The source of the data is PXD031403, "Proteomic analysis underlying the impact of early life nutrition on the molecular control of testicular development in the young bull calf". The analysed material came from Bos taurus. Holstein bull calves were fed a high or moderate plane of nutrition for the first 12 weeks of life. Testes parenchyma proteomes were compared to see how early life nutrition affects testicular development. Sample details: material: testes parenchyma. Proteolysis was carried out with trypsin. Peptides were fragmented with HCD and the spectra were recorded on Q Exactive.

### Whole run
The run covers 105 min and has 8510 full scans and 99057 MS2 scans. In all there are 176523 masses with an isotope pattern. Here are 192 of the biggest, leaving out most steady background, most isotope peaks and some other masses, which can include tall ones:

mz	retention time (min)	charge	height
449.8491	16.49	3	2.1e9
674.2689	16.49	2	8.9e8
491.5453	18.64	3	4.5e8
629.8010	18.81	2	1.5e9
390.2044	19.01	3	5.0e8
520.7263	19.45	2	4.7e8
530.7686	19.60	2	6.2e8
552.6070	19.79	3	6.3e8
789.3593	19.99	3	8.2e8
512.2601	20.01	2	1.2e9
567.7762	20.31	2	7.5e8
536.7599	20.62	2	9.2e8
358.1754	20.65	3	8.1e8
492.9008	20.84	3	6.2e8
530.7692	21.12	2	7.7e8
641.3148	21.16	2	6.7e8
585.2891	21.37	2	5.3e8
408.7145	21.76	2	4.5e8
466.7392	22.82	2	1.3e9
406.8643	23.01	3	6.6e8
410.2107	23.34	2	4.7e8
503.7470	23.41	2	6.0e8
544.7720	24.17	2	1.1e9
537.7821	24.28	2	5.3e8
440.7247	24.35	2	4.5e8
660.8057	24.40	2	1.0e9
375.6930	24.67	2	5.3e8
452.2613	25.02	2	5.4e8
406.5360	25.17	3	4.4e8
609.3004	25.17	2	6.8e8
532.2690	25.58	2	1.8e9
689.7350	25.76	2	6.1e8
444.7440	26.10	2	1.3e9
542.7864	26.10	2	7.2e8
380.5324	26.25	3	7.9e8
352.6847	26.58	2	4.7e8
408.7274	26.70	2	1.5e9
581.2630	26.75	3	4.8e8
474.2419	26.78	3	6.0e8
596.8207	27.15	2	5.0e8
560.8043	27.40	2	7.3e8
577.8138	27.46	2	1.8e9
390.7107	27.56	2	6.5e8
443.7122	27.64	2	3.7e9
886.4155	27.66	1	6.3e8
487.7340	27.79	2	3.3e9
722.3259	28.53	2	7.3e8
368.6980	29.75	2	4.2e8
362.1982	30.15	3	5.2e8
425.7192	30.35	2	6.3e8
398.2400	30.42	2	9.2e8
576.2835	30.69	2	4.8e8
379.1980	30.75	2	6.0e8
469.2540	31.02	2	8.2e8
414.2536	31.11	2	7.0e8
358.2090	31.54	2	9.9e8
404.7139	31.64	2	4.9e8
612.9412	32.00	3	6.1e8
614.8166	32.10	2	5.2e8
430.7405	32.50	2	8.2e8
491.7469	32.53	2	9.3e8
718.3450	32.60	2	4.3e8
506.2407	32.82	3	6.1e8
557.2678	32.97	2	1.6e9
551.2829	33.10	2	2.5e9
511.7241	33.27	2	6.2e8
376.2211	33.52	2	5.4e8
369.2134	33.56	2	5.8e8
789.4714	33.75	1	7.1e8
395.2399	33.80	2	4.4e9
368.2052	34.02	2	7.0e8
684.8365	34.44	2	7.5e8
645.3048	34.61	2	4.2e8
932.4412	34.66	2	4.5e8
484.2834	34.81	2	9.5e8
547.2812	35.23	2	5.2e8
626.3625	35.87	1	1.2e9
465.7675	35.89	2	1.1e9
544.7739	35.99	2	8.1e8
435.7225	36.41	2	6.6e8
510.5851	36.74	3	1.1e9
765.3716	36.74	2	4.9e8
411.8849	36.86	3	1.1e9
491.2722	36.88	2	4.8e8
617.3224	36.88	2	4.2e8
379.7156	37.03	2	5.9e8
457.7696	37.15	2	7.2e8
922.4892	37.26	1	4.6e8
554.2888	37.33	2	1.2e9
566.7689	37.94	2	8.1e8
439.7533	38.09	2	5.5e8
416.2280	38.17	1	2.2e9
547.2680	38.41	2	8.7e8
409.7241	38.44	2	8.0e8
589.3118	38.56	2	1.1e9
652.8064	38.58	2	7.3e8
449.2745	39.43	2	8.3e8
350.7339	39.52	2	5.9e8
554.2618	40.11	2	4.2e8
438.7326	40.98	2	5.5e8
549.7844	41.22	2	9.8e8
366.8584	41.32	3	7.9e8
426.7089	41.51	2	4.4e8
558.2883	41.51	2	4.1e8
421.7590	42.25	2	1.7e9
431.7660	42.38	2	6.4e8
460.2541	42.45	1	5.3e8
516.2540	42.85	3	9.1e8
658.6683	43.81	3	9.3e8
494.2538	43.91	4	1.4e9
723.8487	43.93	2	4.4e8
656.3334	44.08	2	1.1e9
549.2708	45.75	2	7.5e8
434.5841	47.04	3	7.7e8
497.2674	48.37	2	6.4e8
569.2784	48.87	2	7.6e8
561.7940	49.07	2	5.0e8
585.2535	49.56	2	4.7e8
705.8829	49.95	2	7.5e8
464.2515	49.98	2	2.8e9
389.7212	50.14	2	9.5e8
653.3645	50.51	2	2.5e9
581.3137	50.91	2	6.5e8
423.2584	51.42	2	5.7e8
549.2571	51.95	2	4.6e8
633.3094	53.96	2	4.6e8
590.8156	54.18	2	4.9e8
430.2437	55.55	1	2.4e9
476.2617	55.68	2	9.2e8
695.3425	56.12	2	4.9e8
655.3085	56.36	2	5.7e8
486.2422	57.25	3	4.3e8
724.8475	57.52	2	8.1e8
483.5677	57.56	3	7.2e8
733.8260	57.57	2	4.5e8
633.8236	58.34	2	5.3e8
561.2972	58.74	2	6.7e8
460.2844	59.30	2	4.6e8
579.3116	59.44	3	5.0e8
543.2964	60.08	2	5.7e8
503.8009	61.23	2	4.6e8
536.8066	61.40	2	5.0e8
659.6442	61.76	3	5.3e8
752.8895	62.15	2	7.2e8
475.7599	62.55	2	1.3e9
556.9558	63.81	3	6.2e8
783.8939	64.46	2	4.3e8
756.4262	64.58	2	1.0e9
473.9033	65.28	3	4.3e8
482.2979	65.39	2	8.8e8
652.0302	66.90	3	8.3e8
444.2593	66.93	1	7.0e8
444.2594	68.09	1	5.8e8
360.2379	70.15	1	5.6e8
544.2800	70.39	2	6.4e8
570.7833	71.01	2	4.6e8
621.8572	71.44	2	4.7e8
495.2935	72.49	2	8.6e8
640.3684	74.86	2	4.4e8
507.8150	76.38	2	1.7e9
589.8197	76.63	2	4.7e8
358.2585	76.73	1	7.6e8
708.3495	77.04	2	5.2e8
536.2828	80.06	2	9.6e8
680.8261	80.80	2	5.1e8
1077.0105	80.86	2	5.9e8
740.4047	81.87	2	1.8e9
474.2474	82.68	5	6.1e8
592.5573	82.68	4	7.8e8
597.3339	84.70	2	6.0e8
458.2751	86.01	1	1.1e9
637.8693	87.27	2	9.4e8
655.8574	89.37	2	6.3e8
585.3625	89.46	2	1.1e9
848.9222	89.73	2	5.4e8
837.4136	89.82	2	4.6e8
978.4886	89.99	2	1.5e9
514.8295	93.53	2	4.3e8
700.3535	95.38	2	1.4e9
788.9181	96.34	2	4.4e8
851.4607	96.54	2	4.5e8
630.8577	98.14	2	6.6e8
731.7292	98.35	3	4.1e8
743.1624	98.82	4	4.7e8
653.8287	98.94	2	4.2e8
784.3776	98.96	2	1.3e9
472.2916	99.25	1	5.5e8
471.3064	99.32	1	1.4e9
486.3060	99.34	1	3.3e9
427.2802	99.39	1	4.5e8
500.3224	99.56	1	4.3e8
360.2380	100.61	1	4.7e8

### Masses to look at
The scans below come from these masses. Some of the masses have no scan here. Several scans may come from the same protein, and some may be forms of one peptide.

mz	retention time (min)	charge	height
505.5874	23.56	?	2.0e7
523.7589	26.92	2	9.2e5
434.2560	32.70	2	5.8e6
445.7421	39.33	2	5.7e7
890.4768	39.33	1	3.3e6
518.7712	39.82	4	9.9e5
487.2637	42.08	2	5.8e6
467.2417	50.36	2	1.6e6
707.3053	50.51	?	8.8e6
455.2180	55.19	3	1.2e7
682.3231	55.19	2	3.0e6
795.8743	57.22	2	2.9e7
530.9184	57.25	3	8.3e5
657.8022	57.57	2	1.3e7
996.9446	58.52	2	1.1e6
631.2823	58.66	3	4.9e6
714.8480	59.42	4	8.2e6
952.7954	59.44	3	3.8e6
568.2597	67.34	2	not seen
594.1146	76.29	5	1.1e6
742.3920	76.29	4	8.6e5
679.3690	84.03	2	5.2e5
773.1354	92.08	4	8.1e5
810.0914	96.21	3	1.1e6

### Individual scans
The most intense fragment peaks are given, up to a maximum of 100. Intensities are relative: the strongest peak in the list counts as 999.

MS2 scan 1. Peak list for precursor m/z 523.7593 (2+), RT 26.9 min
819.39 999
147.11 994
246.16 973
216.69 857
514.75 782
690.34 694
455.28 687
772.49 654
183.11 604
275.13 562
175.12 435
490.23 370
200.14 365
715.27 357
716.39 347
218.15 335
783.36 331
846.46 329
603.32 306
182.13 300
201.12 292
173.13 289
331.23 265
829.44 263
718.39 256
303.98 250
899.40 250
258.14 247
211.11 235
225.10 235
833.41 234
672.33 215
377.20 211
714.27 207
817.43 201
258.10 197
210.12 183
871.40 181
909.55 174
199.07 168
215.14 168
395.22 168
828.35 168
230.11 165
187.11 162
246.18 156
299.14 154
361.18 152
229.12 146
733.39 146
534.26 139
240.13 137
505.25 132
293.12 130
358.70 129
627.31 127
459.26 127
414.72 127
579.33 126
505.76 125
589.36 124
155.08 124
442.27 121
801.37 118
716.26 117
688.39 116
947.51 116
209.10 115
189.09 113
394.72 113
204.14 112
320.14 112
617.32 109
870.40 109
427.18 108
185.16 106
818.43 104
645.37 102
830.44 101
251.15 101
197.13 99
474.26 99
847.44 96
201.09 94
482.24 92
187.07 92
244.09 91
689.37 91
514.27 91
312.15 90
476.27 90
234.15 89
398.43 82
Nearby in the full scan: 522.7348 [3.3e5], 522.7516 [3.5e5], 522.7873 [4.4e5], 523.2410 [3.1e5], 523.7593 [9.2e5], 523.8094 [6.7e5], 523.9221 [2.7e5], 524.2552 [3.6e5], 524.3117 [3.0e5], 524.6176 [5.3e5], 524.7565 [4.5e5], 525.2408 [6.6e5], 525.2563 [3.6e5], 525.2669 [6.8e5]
What each peak is: 819.39 is y7, 246.16 is y2, 514.75 is p-H2O^2+, 690.34 is y6, 175.12 is y1, 490.23 is y4, 200.14 is a2, 783.36 is b7-H2O, 603.32 is y5, 211.11 is b2-NH3, 672.33 is y6-H2O, 210.12 is b2-H2O, 361.18 is y3, 801.37 is b7, 427.18 is b4-NH3
Possible sequences:
1) QVESLEDAR (confidence 99%)
Probably mixed in: VTQEIVTEK (2+, m/z 523.79): 147.11 is y1, 201.12 is b2, 377.20 is y3, 476.27 is y4, 589.36 is y5, 846.46 is y7, 947.51 is y8

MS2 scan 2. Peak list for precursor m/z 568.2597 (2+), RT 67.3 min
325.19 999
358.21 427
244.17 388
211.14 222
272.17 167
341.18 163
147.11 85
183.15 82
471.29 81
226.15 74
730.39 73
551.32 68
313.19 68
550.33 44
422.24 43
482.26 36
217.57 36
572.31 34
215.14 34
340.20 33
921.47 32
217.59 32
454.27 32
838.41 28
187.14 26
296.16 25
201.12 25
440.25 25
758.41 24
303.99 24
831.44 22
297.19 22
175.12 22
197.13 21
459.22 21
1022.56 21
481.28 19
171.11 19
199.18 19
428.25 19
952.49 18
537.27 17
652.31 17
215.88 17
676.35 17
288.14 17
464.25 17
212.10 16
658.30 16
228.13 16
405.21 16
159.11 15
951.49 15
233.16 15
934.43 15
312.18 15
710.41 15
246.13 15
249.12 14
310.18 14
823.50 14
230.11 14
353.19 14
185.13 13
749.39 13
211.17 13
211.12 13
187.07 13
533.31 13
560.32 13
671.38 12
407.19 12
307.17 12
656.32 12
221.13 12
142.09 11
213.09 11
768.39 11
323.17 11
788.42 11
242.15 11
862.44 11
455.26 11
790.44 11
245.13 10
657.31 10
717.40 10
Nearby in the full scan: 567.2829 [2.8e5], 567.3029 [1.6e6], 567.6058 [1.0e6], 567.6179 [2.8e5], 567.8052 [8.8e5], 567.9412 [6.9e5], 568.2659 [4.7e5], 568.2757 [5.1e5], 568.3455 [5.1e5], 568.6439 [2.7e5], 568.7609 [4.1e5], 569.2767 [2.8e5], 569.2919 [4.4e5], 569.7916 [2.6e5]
What each peak is: 147.11 is y1, 572.31 is y4, 758.41 is y6, 310.18 is y2, 671.38 is y5
Possible sequences:
1) ESC[Carbamidomethyl]SVYVYK via the M+1 peak (confidence 50%)

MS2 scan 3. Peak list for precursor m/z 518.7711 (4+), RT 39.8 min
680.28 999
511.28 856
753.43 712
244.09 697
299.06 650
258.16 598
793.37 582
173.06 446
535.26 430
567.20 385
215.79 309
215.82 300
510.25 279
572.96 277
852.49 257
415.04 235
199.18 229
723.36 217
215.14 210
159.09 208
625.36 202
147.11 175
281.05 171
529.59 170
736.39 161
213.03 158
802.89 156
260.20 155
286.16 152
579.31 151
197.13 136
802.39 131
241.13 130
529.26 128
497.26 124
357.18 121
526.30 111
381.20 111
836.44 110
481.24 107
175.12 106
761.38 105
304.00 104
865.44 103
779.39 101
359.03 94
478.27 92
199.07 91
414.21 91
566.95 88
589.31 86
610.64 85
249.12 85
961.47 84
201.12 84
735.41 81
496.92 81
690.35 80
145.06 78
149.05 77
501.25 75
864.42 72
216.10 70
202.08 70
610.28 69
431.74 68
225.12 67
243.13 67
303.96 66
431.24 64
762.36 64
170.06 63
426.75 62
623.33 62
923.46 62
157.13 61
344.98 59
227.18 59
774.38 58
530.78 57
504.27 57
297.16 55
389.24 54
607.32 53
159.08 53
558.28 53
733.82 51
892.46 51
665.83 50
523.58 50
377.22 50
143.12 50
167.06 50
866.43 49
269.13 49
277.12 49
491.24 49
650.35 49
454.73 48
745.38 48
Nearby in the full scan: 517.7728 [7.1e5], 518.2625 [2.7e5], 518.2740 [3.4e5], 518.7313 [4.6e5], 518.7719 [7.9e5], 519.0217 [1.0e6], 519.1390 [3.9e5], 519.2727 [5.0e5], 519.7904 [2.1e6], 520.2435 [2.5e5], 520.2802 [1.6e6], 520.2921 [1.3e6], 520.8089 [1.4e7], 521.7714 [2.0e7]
What each peak is: 258.16 is y2-H2O, 535.26 is y14^3+, 572.96 is y15^3+, 215.14 is a2, 802.89 is y14^2+ M+1, 579.31 is y5, 802.39 is y14^2+, 481.24 is y9^2+, 175.12 is y1, 478.27 is y4, 610.64 is y16^3+, 961.47 is y9, 496.92 is y13^3+, 225.12 is b2-H2O, 243.13 is b2, 623.33 is y11^2+, 530.78 is y10^2+, 377.22 is y3, 650.35 is b11^2+
Possible sequences:
1) ELLIDNEK[Carbamidomethyl]VTSGHTTTTR (confidence 85%)

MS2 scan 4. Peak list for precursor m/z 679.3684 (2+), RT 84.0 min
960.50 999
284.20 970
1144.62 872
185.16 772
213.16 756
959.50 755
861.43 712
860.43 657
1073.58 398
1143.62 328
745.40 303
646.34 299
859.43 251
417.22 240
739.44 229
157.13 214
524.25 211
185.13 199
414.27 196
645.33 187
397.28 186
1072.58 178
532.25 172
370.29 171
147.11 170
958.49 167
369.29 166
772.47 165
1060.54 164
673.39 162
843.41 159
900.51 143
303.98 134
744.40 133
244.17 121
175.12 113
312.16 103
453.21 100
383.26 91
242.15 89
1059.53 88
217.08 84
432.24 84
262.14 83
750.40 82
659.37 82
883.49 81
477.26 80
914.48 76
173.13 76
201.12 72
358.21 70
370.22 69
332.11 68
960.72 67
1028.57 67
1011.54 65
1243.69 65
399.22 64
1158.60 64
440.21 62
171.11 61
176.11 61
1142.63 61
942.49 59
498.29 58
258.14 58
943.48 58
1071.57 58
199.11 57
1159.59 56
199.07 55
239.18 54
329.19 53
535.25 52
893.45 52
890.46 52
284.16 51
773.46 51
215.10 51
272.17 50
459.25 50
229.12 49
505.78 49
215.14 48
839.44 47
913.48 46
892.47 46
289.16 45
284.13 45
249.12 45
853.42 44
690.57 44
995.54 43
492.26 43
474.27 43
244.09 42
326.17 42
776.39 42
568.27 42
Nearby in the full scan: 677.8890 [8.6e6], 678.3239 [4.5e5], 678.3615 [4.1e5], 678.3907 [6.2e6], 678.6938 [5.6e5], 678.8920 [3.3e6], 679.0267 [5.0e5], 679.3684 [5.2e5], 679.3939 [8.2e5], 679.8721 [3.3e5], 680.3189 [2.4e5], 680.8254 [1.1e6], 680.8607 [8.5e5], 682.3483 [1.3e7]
What each peak is: 147.11 is y1, 772.47 is y7, 673.39 is y6, 900.51 is y8, 312.16 is b3-H2O, 217.08 is b2, 432.24 is y4, 262.14 is y2, 883.49 is y8-NH3, 1028.57 is y9, 1011.54 is y9-NH3, 440.21 is b4-H2O, 199.07 is b2-H2O, 505.78 is y9-H2O^2+, 568.27 is b5-H2O
Possible sequences:
1) ESIQQVLQAVDK (confidence 90%)
Probably mixed in: LVAIVDVIDQNR (2+, m/z 677.89): 175.12 is y1, 213.16 is b2, 284.20 is b3, 289.16 is y2, 397.28 is b4, 417.22 is y3, 532.25 is y4, 645.33 is y5, 744.40 is y6, 859.43 is y7, 958.49 is y8, 1071.57 is y9

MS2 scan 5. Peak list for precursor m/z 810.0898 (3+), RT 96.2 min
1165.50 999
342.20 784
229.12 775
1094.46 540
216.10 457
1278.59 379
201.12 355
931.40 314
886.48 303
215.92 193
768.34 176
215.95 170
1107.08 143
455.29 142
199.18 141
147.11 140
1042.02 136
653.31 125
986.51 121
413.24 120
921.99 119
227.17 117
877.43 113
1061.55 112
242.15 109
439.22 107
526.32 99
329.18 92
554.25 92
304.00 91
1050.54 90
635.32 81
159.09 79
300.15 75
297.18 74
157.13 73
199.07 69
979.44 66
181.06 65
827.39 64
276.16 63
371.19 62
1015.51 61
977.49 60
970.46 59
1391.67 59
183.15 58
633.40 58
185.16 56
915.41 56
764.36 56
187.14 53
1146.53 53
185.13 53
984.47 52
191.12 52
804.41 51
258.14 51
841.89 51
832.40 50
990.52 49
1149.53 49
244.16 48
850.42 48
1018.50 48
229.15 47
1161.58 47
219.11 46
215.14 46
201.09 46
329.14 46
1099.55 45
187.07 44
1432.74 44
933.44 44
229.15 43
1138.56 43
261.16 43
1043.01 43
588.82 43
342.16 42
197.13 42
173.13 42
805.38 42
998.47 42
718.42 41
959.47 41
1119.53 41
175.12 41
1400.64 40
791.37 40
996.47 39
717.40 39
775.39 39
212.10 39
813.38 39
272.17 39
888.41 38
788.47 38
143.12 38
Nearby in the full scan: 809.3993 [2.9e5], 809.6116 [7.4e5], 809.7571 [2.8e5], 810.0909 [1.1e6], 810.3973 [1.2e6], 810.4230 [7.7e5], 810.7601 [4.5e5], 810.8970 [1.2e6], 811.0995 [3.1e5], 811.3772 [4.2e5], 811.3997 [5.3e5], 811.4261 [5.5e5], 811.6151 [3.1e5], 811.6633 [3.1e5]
What each peak is: 216.10 is b2, 886.48 is y14^2+, 1107.08 is y18^2+, 147.11 is y1, 1042.02 is y17-NH3^2+, 986.51 is y16^2+, 921.99 is y15^2+, 877.43 is y7, 1061.55 is y9, 439.22 is y7^2+, 329.18 is b3, 1050.54 is y17^2+, 635.32 is y5, 159.09 is immonium W, 199.07 is b2-NH3, 371.19 is int LQE, 977.49 is y16-H2O^2+, 764.36 is y6, 804.41 is p-NH3^3+, 990.52 is y8, 850.42 is b8-NH3, 1018.50 is b17-NH3^2+, 329.14 is int QEA, 1432.74 is y11
Possible sequences:
1) SQLQEAPLEWK[Carbamidomethyl]ALLEMQQTK (confidence 70%)

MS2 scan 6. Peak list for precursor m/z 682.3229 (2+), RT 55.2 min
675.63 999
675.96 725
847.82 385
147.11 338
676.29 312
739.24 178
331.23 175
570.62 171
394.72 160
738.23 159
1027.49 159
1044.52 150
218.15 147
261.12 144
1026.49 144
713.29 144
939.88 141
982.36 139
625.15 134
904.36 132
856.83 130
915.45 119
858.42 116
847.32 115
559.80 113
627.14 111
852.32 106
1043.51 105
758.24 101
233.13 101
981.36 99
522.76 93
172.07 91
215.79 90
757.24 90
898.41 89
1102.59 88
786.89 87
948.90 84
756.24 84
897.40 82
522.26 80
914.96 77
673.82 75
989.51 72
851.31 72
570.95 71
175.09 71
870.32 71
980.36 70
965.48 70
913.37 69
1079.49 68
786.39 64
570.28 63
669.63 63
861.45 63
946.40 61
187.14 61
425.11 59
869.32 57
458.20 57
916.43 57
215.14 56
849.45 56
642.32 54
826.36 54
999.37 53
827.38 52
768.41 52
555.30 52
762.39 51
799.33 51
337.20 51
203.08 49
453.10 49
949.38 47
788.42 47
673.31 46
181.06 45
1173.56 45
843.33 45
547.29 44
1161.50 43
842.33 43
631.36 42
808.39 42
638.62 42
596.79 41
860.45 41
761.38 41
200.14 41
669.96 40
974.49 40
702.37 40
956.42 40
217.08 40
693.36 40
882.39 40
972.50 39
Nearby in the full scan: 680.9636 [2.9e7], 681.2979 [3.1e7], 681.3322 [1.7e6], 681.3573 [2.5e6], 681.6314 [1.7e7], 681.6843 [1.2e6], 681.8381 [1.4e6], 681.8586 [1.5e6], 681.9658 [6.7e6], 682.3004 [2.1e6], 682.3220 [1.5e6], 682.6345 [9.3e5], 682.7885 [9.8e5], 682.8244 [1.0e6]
What each peak is: 147.11 is y1, 172.07 is b2, 673.82 is p-NH3^2+, 1079.49 is y8, 946.40 is b8, 555.30 is y4, 596.79 is y9^2+, 702.37 is y5
Possible sequences:
1) GNLDDFFHRDK (confidence 90%)

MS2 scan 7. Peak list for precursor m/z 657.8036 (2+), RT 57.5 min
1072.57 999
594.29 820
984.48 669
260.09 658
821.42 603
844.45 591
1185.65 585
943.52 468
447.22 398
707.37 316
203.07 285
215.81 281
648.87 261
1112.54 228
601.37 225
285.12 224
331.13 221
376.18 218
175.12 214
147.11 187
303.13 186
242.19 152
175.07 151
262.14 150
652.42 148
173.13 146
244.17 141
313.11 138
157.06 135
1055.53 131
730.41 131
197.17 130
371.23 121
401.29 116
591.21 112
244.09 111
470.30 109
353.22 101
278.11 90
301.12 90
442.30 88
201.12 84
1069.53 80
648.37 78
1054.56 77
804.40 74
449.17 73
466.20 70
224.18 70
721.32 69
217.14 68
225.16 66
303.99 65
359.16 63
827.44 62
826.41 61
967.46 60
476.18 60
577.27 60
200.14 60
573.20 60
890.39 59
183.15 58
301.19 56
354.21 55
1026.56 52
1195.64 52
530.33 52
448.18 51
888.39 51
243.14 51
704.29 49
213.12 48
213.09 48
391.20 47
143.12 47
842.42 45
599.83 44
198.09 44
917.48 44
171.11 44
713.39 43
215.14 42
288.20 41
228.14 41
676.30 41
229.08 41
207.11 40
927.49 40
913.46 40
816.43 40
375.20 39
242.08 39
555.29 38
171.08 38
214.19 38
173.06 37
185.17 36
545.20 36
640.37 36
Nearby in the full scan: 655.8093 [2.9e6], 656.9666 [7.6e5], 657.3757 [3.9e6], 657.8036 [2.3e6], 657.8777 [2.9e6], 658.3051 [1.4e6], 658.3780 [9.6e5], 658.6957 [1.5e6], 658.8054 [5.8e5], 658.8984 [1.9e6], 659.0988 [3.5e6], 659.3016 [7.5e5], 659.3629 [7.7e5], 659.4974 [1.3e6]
What each peak is: 594.29 is y5, 984.48 is y8, 260.09 is b3, 821.42 is y7, 447.22 is y4, 707.37 is y6, 203.07 is b2, 1112.54 is y10, 331.13 is b4, 376.18 is y3, 147.11 is y1, 303.13 is a4, 175.07 is a2, 262.14 is y2, 313.11 is b4-H2O, 591.21 is b6-NH3, 244.09 is int DGA, 278.11 is int YN, 301.12 is int AND, 721.32 is b7, 359.16 is y3-NH3, 967.46 is y8-NH3, 476.18 is b5-H2O, 577.27 is y5-NH3, 200.14 is int NI-CO, 448.18 is int FAND, 704.29 is b7-NH3, 391.20 is int YNI, 228.14 is int NI, 375.20 is int NIF, 242.08 is b3-H2O, 173.06 is int DG
Possible sequences:
1) SDGAYNIFANDK (confidence 99%)
Probably mixed in: KLEVNEAELLR (2+, m/z 657.37): 175.12 is y1, 242.19 is b2, 288.20 is y2, 371.23 is b3, 401.29 is y3, 470.30 is b4, 530.33 is y4, 601.37 is y5, 730.41 is y6, 844.45 is y7, 913.46 is b8, 943.52 is y8, 1072.57 is y9, 1185.65 is y10

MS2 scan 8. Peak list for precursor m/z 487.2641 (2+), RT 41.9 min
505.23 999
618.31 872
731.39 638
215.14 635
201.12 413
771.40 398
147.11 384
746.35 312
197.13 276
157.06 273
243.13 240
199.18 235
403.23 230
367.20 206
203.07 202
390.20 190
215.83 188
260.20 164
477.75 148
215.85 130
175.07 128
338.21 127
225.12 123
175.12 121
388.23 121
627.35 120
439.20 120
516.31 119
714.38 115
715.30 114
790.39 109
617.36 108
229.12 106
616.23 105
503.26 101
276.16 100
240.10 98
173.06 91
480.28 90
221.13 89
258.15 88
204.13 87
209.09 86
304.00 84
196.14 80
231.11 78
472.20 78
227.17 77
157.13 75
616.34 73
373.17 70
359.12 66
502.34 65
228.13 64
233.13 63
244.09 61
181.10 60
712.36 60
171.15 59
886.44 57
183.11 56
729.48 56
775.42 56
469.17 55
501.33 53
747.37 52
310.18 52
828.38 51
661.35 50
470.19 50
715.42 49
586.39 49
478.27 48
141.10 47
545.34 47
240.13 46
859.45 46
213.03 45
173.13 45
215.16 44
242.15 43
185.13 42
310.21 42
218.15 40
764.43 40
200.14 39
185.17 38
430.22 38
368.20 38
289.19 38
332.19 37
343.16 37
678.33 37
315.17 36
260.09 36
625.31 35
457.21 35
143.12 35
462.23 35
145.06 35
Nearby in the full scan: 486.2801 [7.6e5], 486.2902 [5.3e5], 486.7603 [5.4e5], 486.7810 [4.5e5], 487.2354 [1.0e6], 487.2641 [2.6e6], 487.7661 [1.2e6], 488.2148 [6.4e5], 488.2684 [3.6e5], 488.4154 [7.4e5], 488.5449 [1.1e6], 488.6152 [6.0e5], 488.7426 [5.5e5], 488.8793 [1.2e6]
What each peak is: 505.23 is y4, 618.31 is y5, 731.39 is y6, 215.14 is a2, 147.11 is y1, 243.13 is b2, 390.20 is y3, 338.21 is b3-H2O, 225.12 is b2-H2O, 276.16 is y2, 258.15 is y2-H2O, 472.20 is int IDNE, 373.17 is y3-NH3, 359.12 is int DNE, 343.16 is int IDN
Possible sequences:
1) ELLIDNEK (confidence 99%)

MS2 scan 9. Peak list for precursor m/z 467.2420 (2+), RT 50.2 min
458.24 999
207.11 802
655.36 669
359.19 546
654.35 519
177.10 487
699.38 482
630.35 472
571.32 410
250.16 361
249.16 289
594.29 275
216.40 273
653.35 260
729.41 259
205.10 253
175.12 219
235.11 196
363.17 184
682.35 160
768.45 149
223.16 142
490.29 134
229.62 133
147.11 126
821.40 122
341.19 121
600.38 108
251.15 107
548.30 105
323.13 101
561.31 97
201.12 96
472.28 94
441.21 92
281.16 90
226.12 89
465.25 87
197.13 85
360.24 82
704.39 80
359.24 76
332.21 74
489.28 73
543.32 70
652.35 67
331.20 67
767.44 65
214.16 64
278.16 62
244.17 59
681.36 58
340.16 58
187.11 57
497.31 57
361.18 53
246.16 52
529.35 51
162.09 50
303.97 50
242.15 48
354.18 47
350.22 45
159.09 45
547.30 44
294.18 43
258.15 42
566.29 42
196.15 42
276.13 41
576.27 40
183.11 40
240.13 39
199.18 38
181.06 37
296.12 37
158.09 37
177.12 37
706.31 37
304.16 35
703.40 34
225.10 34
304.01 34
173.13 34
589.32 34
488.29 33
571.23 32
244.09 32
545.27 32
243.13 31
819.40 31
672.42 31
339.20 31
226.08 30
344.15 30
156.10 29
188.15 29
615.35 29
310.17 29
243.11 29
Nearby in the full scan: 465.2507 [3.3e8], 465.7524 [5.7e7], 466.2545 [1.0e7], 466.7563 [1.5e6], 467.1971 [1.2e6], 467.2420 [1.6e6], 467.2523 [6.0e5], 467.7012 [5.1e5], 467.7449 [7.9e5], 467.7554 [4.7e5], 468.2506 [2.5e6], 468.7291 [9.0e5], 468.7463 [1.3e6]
What each peak is: 458.24 is y4, 207.11 is a2, 699.38 is y6, 571.32 is y5, 175.12 is y1, 235.11 is b2, 363.17 is b3, 682.35 is y6-NH3, 229.62 is y4^2+, 341.19 is y6-H2O^2+, 441.21 is y4-NH3, 681.36 is y6-H2O, 361.18 is y3, 158.09 is y1-NH3, 304.16 is y2, 339.20 is int QLP
Possible sequences:
1) SFQLPGER (confidence 99%)

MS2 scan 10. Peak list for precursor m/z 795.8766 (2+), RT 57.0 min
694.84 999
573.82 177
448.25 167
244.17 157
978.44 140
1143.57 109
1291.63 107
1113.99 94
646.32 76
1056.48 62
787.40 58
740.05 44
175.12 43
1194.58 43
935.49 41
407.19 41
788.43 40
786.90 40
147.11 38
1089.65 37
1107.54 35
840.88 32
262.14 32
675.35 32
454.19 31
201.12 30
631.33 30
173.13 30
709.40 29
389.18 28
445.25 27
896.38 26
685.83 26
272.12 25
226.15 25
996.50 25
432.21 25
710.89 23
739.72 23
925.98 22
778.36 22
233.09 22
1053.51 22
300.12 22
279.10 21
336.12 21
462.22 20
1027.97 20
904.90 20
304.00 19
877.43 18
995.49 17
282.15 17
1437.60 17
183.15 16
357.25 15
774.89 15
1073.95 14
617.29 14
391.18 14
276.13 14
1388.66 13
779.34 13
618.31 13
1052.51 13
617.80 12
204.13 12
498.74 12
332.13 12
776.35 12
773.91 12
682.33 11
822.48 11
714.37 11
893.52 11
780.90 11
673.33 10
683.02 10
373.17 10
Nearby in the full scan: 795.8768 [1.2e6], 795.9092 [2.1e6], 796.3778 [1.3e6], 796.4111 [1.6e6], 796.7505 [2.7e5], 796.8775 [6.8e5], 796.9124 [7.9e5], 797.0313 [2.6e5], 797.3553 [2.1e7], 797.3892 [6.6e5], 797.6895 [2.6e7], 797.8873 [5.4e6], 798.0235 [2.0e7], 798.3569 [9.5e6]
What each peak is: 694.84 is y14^2+, 1291.63 is y13, 646.32 is y13^2+, 175.12 is y1, 1194.58 is y12, 935.49 is y9, 788.43 is y8, 1107.54 is y11, 675.35 is y7, 454.19 is int PPSGD, 445.25 is y5, 685.83 is y14-H2O^2+, 272.12 is a3, 300.12 is b3, 282.15 is int PPS, 617.29 is int PSGDFL
Possible sequences:
1) SDPPSGDFLTEGGGVR (confidence 99%)

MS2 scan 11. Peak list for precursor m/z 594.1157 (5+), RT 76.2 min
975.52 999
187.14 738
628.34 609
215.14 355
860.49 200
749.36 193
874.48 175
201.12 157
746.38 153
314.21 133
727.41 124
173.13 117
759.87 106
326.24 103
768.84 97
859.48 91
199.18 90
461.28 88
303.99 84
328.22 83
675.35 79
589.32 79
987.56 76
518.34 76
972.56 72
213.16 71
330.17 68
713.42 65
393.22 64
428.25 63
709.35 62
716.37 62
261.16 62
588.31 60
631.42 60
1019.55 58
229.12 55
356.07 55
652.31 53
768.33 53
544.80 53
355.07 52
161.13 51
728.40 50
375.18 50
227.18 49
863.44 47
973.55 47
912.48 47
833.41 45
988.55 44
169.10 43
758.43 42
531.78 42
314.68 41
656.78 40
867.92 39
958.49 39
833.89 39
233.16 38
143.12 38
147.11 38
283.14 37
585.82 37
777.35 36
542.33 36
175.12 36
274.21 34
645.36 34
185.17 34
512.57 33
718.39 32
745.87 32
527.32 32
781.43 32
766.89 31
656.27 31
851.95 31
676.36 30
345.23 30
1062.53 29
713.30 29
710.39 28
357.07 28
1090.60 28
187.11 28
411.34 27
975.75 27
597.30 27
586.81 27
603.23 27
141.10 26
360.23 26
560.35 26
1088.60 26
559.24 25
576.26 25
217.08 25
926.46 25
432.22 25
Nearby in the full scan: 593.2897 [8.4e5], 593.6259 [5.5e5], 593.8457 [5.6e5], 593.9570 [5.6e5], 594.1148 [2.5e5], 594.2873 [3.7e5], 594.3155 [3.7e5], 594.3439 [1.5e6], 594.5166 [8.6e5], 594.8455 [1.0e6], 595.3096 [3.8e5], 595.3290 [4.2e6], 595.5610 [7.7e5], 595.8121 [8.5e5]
What each peak is: 749.36 is b8, 589.32 is y11^2+, 393.22 is y11^3+, 652.31 is b7, 375.18 is b8^2+, 912.48 is b27^3+, 531.78 is y10-H2O^2+, 958.49 is y18-NH3^2+, 175.12 is y1, 645.36 is b13^2+, 781.43 is y7, 766.89 is b15^2+, 851.95 is b17^2+, 345.23 is y3, 710.39 is y6, 597.30 is y5
Possible sequences:
1) ASLHGGEPATIVRQDLGSPEGIALDHLGR (confidence 90%)
Probably mixed in: SILFVPTSAPR (2+, m/z 594.34): 201.12 is b2, 314.21 is b3, 461.28 is b4, 560.35 is b5, 628.34 is y6, 727.41 is y7, 874.48 is y8, 987.56 is y9

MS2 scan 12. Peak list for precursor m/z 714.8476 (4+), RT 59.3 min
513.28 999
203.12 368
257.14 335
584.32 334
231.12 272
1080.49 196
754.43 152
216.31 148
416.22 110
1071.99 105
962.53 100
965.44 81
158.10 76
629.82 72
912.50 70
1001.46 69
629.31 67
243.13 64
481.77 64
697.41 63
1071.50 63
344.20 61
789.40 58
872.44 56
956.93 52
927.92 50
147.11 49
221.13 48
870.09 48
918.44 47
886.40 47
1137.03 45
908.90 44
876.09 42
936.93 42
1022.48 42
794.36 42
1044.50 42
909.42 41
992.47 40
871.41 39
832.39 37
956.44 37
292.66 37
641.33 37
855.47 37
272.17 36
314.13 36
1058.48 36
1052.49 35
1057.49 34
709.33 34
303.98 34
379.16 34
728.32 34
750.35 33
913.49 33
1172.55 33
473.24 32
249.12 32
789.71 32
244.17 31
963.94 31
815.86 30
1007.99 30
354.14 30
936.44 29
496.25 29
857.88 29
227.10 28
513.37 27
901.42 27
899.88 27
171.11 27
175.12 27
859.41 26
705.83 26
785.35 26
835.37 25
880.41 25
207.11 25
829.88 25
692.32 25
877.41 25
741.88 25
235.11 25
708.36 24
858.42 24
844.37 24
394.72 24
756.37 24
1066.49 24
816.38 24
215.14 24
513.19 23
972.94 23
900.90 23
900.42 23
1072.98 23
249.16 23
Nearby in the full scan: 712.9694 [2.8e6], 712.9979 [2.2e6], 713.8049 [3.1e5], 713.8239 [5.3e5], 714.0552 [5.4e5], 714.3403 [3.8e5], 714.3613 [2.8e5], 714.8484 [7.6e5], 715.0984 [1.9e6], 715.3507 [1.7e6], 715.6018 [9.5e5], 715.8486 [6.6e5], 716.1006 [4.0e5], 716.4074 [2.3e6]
What each peak is: 513.28 is y5, 203.12 is a2, 257.14 is y5^2+, 584.32 is y6, 231.12 is b2, 1080.49 is b22^2+, 754.43 is y8, 416.22 is y4, 1071.99 is b22-NH3^2+, 912.50 is y10, 1001.46 is b20^2+, 243.13 is int LE, 1071.50 is b22-H2O^2+, 344.20 is b3, 221.13 is int TF-CO, 1137.03 is b23^2+, 908.90 is b18^2+, 876.09 is y27^3+, 992.47 is b20-H2O^2+, 292.66 is y6^2+, 855.47 is y9, 272.17 is y2, 1172.55 is b24^2+, 473.24 is b4, 249.12 is int TF, 963.94 is b19-H2O^2+, 815.86 is b16^2+, 496.25 is y5-NH3, 171.11 is int GL, 175.12 is y1, 705.83 is b14-H2O^2+, 215.14 is int LE-CO, 972.94 is b19^2+, 900.42 is b18-NH3^2+
Possible sequences:
1) MVLETFGGDGHARGDSVSQGTGLAPGSPR (confidence 99%)

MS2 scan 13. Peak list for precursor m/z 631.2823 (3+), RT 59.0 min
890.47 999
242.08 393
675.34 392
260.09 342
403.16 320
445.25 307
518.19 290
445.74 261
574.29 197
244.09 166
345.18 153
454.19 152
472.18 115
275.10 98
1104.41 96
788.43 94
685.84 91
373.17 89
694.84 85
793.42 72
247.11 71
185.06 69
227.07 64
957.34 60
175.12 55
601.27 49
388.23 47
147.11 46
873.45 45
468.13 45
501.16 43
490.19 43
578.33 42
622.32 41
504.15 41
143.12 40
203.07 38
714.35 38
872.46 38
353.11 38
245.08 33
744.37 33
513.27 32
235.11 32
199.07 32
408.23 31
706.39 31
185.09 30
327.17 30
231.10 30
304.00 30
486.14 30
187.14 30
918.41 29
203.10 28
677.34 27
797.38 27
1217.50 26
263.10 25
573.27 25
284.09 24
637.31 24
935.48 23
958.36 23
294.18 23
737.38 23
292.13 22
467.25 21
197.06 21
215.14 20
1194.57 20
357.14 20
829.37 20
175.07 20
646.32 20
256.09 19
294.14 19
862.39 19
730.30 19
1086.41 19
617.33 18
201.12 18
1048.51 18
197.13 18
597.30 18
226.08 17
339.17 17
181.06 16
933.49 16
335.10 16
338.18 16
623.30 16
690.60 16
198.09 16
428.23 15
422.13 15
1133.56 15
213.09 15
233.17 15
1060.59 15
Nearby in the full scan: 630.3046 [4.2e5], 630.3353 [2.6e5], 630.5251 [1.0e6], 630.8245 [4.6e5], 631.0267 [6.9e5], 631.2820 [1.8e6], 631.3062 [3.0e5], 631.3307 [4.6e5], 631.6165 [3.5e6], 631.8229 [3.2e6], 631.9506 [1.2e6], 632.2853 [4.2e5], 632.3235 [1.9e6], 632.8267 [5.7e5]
Compared with scan 10, this peptide measures about 301.09 Da heavier. Recurring here: that scan's y1, y5, y7, y8, y12, y13^2+ and y14^2+.
What each peak is: 242.08 is int DGS-H2O, 675.34 is y7, 260.09 is int DGS, 445.25 is y5, 574.29 is y6, 244.09 is int EGG, 454.19 is int PPSGD, 1104.41 is b11, 788.43 is y8, 685.84 is y14-H2O^2+, 694.84 is y14^2+, 227.07 is b2-H2O, 957.34 is b10, 175.12 is y1, 601.27 is int PPSGDF, 388.23 is y4, 504.15 is b5, 245.08 is b2, 486.14 is b5-H2O, 1217.50 is b12, 284.09 is b3-H2O, 637.31 is y13-H2O^2+, 1194.57 is y12, 357.14 is int GSDP, 646.32 is y13^2+, 1086.41 is b11-H2O, 226.08 is int EGG-H2O, 339.17 is int PPSG, 338.18 is y7^2+, 428.23 is y5-NH3
Possible sequences:
1) EDGSDPPSGDFLTEGGGVR (confidence 99%)

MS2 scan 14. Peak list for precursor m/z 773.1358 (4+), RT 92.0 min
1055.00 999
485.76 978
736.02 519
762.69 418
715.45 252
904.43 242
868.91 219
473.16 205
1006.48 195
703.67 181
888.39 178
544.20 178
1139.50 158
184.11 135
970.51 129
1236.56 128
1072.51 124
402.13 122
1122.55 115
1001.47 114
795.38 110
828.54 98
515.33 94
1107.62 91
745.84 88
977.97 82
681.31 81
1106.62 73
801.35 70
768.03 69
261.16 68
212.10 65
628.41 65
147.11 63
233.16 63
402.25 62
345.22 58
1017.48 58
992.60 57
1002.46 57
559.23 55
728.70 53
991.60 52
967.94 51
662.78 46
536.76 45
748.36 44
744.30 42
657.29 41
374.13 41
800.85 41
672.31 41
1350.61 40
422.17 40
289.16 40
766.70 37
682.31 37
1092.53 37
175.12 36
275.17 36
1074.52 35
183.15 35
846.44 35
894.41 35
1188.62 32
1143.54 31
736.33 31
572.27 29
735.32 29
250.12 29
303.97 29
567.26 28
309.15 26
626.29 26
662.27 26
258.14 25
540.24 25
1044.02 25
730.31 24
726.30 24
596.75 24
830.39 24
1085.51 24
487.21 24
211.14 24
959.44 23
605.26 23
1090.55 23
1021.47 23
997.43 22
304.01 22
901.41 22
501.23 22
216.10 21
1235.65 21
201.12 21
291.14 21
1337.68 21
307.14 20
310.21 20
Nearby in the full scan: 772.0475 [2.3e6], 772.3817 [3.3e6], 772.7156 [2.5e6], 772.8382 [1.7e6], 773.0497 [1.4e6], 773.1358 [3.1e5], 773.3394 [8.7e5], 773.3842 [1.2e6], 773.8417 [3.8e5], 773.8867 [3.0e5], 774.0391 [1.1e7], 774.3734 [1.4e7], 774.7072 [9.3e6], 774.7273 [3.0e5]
What each peak is: 1122.55 is y19^2+, 261.16 is b2, 233.16 is a2, 1017.48 is y17^2+, 967.94 is y16^2+, 175.12 is y1, 846.44 is b8, 894.41 is y15^2+, 959.44 is y16-NH3^2+
Possible sequences:
1) IFVGDSQVPIVFENTDLHSYVVM[Oxidation]NHGR (confidence 60%)

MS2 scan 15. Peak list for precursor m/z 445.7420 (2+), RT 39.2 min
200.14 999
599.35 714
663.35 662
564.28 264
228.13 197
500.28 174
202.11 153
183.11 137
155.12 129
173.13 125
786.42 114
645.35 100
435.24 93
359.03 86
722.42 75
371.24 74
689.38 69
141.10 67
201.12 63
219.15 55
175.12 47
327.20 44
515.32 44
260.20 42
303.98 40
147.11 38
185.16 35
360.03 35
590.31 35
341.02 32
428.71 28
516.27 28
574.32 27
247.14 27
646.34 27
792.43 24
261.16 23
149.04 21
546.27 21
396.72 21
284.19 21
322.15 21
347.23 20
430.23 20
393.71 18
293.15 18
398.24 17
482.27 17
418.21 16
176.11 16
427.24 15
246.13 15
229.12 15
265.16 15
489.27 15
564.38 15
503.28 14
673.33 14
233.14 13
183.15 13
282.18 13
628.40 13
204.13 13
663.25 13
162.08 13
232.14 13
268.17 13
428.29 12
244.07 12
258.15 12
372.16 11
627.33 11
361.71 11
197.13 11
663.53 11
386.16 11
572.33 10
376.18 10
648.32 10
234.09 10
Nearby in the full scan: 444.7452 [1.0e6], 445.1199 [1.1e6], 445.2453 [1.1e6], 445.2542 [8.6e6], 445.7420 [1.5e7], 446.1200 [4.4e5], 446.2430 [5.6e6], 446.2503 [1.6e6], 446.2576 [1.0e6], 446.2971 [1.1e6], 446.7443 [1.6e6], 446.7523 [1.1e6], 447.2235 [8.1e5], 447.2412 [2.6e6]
What each peak is: 200.14 is a2, 599.35 is y5-CH4SO, 663.35 is y5, 564.28 is y4, 228.13 is b2, 500.28 is y4-CH4SO, 435.24 is y3, 371.24 is y3-CH4SO, 201.12 is int VE-CO, 175.12 is y1, 327.20 is b3, 546.27 is y4-H2O, 322.15 is y2, 418.21 is y3-NH3, 229.12 is int VE, 258.15 is y2-CH4SO
Possible sequences:
1) NIVELM[Oxidation]R (confidence 99%)
Probably mixed in: VFAAGADIK (2+, m/z 446.25): 147.11 is y1, 247.14 is b2, 260.20 is y2, 503.28 is y5, 574.32 is y6, 645.35 is y7, 792.43 is y8

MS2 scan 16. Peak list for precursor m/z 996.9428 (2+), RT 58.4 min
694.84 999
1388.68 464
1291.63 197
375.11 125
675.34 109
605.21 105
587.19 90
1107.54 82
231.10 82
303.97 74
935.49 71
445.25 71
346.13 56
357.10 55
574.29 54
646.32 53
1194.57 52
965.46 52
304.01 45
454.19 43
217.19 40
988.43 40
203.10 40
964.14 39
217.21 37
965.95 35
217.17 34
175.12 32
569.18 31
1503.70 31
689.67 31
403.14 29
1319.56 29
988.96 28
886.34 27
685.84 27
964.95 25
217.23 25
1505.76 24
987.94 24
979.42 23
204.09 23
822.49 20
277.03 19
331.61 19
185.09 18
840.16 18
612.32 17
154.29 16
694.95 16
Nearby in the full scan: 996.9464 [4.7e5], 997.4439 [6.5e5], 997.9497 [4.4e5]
Compared with scan 13, this peptide measures about 101.05 Da heavier. The peaks in common include that scan's y1, y5, y6, y7, y12, y13^2+ and y14^2+. Shifted by that mass: scan 13's b2 to 346.13 (b3 here), b5 to 605.21 (b6 here).
What each peak is: 694.84 is y14^2+, 1388.68 is y14, 1291.63 is y13, 375.11 is int DGSD, 675.34 is y7, 605.21 is b6, 587.19 is b6-H2O, 1107.54 is y11, 231.10 is b2, 935.49 is y9, 445.25 is y5, 346.13 is b3, 574.29 is y6, 646.32 is y13^2+, 1194.57 is y12, 454.19 is int PPSGD, 988.43 is p-NH3^2+, 203.10 is a2, 175.12 is y1, 1503.70 is y15, 403.14 is b4, 886.34 is b9, 685.84 is y14-H2O^2+, 987.94 is p-H2O^2+, 185.09 is int PS
Possible sequences:
1) TEDGSDPPSGDFLTEGGGVR (confidence 99%)

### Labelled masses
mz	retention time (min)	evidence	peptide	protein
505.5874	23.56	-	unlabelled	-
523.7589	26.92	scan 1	QVESLEDAR	MMRN2
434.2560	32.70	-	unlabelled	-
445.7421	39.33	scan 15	NIVELM[Oxidation]R	FGA
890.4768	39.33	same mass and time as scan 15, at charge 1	NIVELM[Oxidation]R	FGA
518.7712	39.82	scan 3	ELLIDNEK[Carbamidomethyl]VTSGHTTTTR	FGA
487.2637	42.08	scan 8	ELLIDNEK	FGA
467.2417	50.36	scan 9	SFQLPGER	NID1
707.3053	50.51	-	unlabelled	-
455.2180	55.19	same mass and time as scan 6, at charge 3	GNLDDFFHRDK	FGA
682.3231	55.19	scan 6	GNLDDFFHRDK	FGA
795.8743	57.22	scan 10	SDPPSGDFLTEGGGVR	FGA
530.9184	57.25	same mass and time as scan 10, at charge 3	SDPPSGDFLTEGGGVR	FGA
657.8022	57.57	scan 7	SDGAYNIFANDK	NID1
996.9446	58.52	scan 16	TEDGSDPPSGDFLTEGGGVR	FGA
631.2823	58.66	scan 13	EDGSDPPSGDFLTEGGGVR	FGA
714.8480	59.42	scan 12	MVLETFGGDGHARGDSVSQGTGLAPGSPR	FGA
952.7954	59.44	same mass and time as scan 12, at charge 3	MVLETFGGDGHARGDSVSQGTGLAPGSPR	FGA
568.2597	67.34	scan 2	ESC[Carbamidomethyl]SVYVYK via the M+1 peak (only a guess)	a variant or close relative of H2BC12, if the peptide is right
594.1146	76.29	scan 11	ASLHGGEPATIVRQDLGSPEGIALDHLGR	NID1
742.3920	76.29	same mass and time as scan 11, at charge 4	ASLHGGEPATIVRQDLGSPEGIALDHLGR	NID1
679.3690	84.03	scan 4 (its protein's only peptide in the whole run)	ESIQQVLQAVDK	GPN2 (rests on one peptide)
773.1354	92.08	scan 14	IFVGDSQVPIVFENTDLHSYVVM[Oxidation]NHGR (uncertain)	NID1, if the peptide is right
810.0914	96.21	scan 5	SQLQEAPLEWK[Carbamidomethyl]ALLEMQQTK (uncertain)	FGA, if the peptide is right

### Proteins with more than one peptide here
- Scans 3, 6, 8, 10, 12, 13, 15 and 16: 8 peptides of Fibrinogen alpha chain (FGA, P02672). These scans cover residues 19-38, 111-117, 262-290, 435-452 and 500-510 of its 615 residues. Scan 5 may belong here too.
- Scans 7, 9 and 11: 3 peptides of Nidogen-1 (NID1, A6QNS6). These scans cover residues 232-243, 349-356 and 999-1027 of its 1241 residues. Scan 14 may belong here too.